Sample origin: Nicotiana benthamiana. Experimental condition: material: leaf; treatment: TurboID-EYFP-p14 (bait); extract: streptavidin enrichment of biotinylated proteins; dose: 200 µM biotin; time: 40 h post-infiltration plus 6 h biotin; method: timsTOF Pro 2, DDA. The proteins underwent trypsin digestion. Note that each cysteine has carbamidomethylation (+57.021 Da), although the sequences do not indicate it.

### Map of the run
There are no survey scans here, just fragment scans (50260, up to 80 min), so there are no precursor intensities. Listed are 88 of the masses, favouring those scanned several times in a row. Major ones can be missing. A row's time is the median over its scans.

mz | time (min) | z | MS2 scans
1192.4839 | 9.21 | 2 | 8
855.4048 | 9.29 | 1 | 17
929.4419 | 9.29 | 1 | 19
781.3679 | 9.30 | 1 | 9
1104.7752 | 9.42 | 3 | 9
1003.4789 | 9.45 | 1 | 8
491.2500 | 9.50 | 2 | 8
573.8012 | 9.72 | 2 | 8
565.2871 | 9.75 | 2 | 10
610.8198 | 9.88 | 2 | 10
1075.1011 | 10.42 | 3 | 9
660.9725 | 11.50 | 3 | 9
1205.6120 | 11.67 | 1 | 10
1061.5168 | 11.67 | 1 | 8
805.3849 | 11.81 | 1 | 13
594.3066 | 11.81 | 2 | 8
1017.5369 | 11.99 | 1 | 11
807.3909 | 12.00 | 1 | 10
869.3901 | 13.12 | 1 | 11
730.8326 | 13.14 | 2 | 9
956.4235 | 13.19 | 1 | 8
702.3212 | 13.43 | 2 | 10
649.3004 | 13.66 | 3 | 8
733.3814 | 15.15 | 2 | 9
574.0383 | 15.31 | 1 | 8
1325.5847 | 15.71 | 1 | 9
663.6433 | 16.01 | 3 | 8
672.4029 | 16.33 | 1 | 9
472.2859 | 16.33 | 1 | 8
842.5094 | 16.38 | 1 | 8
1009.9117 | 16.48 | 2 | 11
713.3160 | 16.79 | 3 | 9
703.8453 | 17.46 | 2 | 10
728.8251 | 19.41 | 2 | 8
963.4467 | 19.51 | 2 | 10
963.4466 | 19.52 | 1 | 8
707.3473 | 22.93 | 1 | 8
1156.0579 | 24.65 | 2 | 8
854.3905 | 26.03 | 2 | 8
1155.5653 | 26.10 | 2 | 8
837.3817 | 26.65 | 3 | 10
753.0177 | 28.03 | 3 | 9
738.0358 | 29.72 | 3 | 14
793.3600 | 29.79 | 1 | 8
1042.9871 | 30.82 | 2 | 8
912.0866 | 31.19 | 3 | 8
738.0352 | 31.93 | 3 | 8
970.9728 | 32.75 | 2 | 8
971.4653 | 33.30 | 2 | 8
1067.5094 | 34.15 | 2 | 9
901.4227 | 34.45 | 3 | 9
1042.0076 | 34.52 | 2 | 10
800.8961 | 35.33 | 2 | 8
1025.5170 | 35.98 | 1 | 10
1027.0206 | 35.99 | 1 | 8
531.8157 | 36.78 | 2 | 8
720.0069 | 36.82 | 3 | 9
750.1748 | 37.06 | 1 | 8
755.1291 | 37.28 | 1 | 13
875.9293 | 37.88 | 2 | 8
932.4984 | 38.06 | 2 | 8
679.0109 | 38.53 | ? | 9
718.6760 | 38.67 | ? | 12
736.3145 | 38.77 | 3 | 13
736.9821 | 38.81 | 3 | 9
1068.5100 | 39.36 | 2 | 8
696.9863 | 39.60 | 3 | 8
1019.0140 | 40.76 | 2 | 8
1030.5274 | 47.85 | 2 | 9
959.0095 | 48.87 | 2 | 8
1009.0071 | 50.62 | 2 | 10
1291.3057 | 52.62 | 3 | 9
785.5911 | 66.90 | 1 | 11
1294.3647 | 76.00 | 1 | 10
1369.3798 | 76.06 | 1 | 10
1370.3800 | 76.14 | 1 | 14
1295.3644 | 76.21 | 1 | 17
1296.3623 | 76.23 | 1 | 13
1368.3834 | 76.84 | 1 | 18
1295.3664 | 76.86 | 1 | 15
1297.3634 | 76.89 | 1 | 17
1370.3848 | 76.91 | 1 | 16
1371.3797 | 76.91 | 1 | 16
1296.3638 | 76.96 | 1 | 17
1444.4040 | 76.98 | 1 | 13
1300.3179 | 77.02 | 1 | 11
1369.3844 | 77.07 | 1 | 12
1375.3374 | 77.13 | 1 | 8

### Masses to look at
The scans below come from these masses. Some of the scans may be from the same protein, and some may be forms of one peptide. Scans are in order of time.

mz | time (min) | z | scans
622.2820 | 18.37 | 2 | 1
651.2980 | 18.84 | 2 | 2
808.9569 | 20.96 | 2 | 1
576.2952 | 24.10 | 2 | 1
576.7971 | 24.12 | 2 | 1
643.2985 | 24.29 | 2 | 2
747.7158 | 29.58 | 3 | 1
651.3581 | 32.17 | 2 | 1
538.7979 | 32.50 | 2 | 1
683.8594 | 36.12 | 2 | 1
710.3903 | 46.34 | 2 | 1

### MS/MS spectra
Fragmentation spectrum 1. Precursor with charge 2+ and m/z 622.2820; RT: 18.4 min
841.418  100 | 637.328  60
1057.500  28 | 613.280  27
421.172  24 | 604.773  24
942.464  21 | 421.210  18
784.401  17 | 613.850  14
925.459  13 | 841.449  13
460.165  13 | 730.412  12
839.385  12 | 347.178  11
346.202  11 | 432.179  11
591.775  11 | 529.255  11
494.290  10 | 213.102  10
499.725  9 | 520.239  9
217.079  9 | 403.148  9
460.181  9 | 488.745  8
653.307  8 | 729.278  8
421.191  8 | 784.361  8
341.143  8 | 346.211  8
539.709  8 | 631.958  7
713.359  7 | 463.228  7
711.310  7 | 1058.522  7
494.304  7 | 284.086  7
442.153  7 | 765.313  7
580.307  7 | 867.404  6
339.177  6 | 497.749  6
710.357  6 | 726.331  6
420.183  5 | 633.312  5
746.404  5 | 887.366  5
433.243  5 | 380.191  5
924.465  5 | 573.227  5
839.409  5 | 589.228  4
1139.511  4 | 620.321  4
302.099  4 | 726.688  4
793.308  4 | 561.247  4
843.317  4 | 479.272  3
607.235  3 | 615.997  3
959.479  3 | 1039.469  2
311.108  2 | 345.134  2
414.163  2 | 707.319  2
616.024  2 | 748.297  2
Sequence: DADTGFGFSQAK [firm, 99%]
Source protein: alpha,alpha-trehalose-phosphate synthase (UDP-forming) (LOC104231261, A0A1U7WV84, Nicotiana sylvestris)
Identified fragments: 284.086 -> b3-H2O; 302.099 -> b3; 346.211 -> y3; 403.148 -> b4; 421.172 -> int(DTGF); 421.210 -> y8++; 433.243 -> y4; 442.153 -> b5-H2O; 460.165 -> b5; 463.228 -> y9-NH3++; 520.239 -> y10-H2O++; 529.255 -> y10++; 580.307 -> y5; 589.228 -> b6-H2O; 607.235 -> b6; 613.280 -> precursor-H2O++; 637.328 -> y6; 784.401 -> y7; 793.308 -> b8-H2O; 841.418 -> y8; 924.465 -> y9-H2O; 925.459 -> y9-NH3; 942.464 -> y9; 1039.469 -> y10-H2O; 1057.500 -> y10

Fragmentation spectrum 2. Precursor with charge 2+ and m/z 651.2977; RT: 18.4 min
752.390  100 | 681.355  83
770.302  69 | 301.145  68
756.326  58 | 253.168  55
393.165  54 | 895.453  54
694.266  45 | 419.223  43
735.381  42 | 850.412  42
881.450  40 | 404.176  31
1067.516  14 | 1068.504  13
Sequence: SM(ox)WEAYVSANK [firm, 99%]
Source protein: alpha,alpha-trehalose-phosphate synthase (UDP-forming) (LOC104231261, A0A1U7WV84, Nicotiana sylvestris)
Identified fragments: 393.165 -> a3; 419.223 -> y4; 681.355 -> y6; 752.390 -> y7; 1067.516 -> y9

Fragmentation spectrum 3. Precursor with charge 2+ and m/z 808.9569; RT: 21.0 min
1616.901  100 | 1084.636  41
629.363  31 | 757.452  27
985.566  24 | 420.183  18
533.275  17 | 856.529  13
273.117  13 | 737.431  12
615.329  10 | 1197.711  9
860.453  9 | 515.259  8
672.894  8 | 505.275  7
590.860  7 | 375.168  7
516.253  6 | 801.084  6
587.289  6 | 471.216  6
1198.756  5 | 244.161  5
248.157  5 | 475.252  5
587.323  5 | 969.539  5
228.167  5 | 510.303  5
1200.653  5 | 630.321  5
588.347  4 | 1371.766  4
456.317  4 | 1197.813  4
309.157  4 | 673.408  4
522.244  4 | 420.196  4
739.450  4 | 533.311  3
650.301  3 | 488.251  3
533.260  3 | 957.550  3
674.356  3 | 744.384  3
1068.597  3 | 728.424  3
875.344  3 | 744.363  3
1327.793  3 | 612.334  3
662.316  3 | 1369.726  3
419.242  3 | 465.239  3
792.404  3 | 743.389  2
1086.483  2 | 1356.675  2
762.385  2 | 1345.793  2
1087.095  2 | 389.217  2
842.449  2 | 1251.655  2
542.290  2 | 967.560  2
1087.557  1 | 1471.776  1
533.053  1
Sequence: SGQFIVEVKPQGVTK [firm, 99%]
Source protein: alpha,alpha-trehalose-phosphate synthase (UDP-forming) (LOC104231261, A0A1U7WV84, Nicotiana sylvestris)
Identified fragments: 228.167 -> int(VK); 248.157 -> y2; 273.117 -> b3; 389.217 -> int(QFI); 420.183 -> b4; 505.275 -> a5; 515.259 -> b5-H2O; 516.253 -> b5-NH3; 533.275 -> b5; 590.860 -> y11-NH3++; 612.334 -> y6-NH3; 629.363 -> y6; 672.894 -> y12++; 728.424 -> y13-NH3++; 739.450 -> y7-H2O; 744.363 -> b7-NH3; 757.452 -> y7; 842.449 -> b8-H2O; 856.529 -> y8; 860.453 -> b8; 967.560 -> y9-H2O; 985.566 -> y9; 1084.636 -> y10; 1197.711 -> y11; 1369.726 -> b13; 1616.901 -> precursor

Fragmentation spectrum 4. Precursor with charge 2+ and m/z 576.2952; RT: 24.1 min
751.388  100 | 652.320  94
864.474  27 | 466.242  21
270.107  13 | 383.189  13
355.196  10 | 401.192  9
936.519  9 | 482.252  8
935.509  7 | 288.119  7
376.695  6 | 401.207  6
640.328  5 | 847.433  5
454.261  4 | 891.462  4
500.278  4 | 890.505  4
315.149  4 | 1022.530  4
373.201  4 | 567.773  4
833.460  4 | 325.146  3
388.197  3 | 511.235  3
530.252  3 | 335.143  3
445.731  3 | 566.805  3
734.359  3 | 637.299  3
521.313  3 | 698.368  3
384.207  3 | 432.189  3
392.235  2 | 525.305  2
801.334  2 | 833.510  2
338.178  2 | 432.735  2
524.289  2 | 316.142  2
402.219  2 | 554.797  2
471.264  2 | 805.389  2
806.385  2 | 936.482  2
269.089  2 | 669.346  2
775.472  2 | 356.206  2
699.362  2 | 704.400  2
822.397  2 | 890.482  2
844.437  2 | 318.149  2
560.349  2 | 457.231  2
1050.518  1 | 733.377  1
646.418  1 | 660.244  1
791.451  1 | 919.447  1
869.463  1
Sequence: ESAIVWQYR [firm, 99%]
Source protein: alpha,alpha-trehalose-phosphate synthase (UDP-forming) (LOC104231261, A0A1U7WV84, Nicotiana sylvestris)
Identified fragments: 270.107 -> b3-H2O; 288.119 -> b3; 318.149 -> y4-NH3++; 338.178 -> y2; 383.189 -> b4-H2O; 401.207 -> b4; 432.735 -> y6++; 466.242 -> y3; 482.252 -> b5-H2O; 500.278 -> b5; 567.773 -> precursor-NH3++; 652.320 -> y4; 734.359 -> y5-NH3; 751.388 -> y5; 847.433 -> y6-NH3; 864.474 -> y6; 935.509 -> y7; 1022.530 -> y8

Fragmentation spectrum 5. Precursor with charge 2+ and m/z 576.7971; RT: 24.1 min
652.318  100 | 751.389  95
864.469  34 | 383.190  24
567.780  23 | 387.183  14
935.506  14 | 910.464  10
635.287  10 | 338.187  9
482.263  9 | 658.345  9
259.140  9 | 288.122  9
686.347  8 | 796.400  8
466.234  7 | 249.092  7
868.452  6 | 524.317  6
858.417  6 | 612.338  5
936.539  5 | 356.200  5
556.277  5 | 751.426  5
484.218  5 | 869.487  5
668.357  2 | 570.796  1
Sequence: ESAIVWQYR at M+1 [firm, 99%]
Source protein: alpha,alpha-trehalose-phosphate synthase (UDP-forming) (LOC104231261, A0A1U7WV84, Nicotiana sylvestris)
Identified fragments: 288.122 -> b3; 338.187 -> y2; 383.190 -> b4-H2O; 466.234 -> y3; 482.263 -> b5-H2O; 567.780 -> precursor-NH3++; 635.287 -> y4-NH3; 652.318 -> y4; 686.347 -> b6; 751.389 -> y5; 796.400 -> b7-H2O; 864.469 -> y6; 935.506 -> y7

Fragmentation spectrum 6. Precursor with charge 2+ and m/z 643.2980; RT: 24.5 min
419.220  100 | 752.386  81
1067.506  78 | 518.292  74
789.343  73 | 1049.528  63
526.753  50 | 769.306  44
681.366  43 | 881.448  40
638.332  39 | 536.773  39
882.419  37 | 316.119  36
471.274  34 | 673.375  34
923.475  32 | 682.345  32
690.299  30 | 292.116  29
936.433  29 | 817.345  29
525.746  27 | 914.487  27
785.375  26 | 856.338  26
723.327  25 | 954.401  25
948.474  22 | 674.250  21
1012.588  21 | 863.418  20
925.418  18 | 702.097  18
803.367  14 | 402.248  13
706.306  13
Compared with scan 2, the neutral mass is about 16.00 Da lighter. Shared peaks include scan 2's y4, y6, y7 and y9.
Sequence: SMWEAYVSANK [firm, 99%]
Source protein: alpha,alpha-trehalose-phosphate synthase (UDP-forming) (LOC104231261, A0A1U7WV84, Nicotiana sylvestris)
Identified fragments: 419.220 -> y4; 518.292 -> y5; 525.746 -> y9-NH3++; 681.366 -> y6; 752.386 -> y7; 863.418 -> y8-H2O; 881.448 -> y8; 954.401 -> b8; 1067.506 -> y9

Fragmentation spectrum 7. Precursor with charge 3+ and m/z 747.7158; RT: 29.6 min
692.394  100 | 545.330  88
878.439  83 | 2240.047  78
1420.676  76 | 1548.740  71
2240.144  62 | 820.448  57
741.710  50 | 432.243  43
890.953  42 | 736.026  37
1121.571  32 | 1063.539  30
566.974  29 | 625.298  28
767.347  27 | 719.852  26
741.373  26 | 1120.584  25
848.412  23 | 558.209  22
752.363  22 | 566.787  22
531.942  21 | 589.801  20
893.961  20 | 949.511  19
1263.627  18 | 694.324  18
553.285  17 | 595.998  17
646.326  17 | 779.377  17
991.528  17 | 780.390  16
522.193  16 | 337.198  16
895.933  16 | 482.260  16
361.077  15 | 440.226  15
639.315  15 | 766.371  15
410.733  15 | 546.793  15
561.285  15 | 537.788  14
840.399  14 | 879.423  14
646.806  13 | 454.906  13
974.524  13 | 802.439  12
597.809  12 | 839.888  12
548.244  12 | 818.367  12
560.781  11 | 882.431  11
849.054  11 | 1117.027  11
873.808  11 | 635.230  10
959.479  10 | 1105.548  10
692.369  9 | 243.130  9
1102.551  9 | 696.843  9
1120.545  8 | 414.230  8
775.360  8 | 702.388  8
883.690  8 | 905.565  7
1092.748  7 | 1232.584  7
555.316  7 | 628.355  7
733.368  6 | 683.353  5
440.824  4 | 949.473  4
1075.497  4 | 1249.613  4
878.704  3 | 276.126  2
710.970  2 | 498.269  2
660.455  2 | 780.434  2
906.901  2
Sequence: unidentified

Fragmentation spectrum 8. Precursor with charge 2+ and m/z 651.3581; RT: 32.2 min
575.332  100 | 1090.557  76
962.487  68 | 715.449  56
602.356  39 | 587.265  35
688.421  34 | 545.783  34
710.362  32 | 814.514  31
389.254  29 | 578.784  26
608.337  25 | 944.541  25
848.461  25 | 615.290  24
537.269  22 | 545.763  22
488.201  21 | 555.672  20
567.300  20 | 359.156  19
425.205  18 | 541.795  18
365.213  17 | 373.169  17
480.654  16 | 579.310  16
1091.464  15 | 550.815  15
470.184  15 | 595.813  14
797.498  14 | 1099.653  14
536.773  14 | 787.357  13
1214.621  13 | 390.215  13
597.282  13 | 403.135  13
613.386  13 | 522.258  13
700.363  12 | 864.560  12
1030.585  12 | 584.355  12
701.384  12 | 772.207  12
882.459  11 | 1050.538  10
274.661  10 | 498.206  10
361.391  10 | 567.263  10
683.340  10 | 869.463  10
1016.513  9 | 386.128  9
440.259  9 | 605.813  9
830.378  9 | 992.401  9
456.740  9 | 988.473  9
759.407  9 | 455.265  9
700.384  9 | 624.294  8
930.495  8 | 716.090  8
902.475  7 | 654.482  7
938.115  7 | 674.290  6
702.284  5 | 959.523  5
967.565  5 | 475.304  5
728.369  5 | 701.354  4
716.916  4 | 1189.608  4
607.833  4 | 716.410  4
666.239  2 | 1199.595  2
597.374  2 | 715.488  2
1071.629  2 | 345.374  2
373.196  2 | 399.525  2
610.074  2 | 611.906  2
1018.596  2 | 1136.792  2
Sequence: SPSSEVISILNR [firm, 99%]
Source protein: a variant or close relative of alpha,alpha-trehalose-phosphate synthase (UDP-forming) (LOC104231261, A0A1U7WV84, Nicotiana sylvestris)
Identified fragments: 359.156 -> b4; 470.184 -> b5-H2O; 488.201 -> b5; 584.355 -> y5-H2O; 587.265 -> b6; 602.356 -> y5; 607.833 -> y11++; 700.363 -> b7; 715.449 -> y6; 797.498 -> y7-NH3; 814.514 -> y7; 882.459 -> b9-H2O; 1030.585 -> y9

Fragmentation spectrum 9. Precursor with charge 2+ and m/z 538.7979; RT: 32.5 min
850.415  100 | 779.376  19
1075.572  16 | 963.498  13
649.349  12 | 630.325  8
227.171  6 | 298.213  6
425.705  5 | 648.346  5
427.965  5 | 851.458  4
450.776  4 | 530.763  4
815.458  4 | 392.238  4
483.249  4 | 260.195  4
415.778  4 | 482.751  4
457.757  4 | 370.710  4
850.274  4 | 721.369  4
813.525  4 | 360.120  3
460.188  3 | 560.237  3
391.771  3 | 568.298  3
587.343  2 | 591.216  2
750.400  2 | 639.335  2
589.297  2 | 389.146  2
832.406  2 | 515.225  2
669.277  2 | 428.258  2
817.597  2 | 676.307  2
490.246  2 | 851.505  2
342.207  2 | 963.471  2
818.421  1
Sequence: LLAMEQMLK [firm, 99%]
Source protein: alpha,alpha-trehalose-phosphate synthase (UDP-forming) (LOC104231261, A0A1U7WV84, Nicotiana sylvestris)
Identified fragments: 227.171 -> b2; 260.195 -> y2; 298.213 -> b3; 389.146 -> int(MEQ); 425.705 -> y7++; 460.188 -> int(AMEQ); 630.325 -> y5-H2O; 648.346 -> y5; 779.376 -> y6; 832.406 -> y7-H2O; 850.415 -> y7; 963.498 -> y8

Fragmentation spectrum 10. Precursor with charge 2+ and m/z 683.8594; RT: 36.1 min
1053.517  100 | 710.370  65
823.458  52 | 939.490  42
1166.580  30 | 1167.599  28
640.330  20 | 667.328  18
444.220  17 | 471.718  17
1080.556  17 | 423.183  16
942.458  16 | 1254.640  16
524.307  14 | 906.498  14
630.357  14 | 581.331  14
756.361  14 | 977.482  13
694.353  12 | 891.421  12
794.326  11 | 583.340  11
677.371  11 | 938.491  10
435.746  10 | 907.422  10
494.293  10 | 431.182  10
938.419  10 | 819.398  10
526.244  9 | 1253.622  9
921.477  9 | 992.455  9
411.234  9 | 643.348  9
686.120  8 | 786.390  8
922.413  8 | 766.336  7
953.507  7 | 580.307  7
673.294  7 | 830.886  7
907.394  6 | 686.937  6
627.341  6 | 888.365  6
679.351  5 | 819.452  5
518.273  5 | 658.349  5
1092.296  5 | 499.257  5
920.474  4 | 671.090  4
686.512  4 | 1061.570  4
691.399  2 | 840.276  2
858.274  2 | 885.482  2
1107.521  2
Sequence: LSIDDIESAYIK [firm, 99%]
Source protein: alpha,alpha-trehalose-phosphate synthase (UDP-forming) (LOC104231261, A0A1U7WV84, Nicotiana sylvestris)
Identified fragments: 494.293 -> y4; 526.244 -> b5-H2O; 581.331 -> y5; 710.370 -> y6; 786.390 -> b7; 823.458 -> y7; 920.474 -> y8-H2O; 938.491 -> y8; 1053.517 -> y9; 1107.521 -> b10; 1166.580 -> y10; 1253.622 -> y11

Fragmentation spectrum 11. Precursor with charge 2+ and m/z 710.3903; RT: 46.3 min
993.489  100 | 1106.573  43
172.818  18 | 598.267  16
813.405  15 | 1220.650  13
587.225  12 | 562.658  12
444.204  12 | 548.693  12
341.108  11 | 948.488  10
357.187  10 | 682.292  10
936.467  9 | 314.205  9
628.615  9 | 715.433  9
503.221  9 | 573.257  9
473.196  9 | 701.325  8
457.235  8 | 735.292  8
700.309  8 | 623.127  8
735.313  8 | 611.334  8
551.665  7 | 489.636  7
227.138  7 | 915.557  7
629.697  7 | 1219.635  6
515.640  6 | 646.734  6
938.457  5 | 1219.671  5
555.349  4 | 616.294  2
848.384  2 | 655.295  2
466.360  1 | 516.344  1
Sequence: TVLLGADDLDIFK [good, 90%]
Source protein: alpha,alpha-trehalose-phosphate synthase (UDP-forming) (LOC104231261, A0A1U7WV84, Nicotiana sylvestris)
Identified fragments: 314.205 -> b3; 555.349 -> b6; 936.467 -> y8; 993.489 -> y9; 1106.573 -> y10

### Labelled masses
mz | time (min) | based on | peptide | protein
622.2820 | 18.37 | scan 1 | DADTGFGFSQAK | alpha,alpha-trehalose-phosphate synthase (UDP-forming) (A0A1U7WV84)
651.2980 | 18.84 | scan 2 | SM(ox)WEAYVSANK | alpha,alpha-trehalose-phosphate synthase (UDP-forming) (A0A1U7WV84)
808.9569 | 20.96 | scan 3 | SGQFIVEVKPQGVTK | alpha,alpha-trehalose-phosphate synthase (UDP-forming) (A0A1U7WV84)
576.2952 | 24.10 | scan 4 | ESAIVWQYR | alpha,alpha-trehalose-phosphate synthase (UDP-forming) (A0A1U7WV84)
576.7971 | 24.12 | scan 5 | ESAIVWQYR at M+1 | alpha,alpha-trehalose-phosphate synthase (UDP-forming) (A0A1U7WV84)
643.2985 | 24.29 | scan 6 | SMWEAYVSANK | alpha,alpha-trehalose-phosphate synthase (UDP-forming) (A0A1U7WV84)
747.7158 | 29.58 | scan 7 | unlabelled | -
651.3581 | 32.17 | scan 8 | SPSSEVISILNR | a variant or close relative of alpha,alpha-trehalose-phosphate synthase (UDP-forming) (A0A1U7WV84)
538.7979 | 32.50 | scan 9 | LLAMEQMLK | alpha,alpha-trehalose-phosphate synthase (UDP-forming) (A0A1U7WV84)
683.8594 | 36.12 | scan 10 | LSIDDIESAYIK | alpha,alpha-trehalose-phosphate synthase (UDP-forming) (A0A1U7WV84)
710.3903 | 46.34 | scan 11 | TVLLGADDLDIFK | alpha,alpha-trehalose-phosphate synthase (UDP-forming) (A0A1U7WV84)

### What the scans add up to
- Scans 1, 2, 3, 4, 5, 6, 8, 9, 10 and 11: 8 peptides of alpha,alpha-trehalose-phosphate synthase (UDP-forming) (LOC104231261, A0A1U7WV84, Nicotiana sylvestris) or of its close relatives.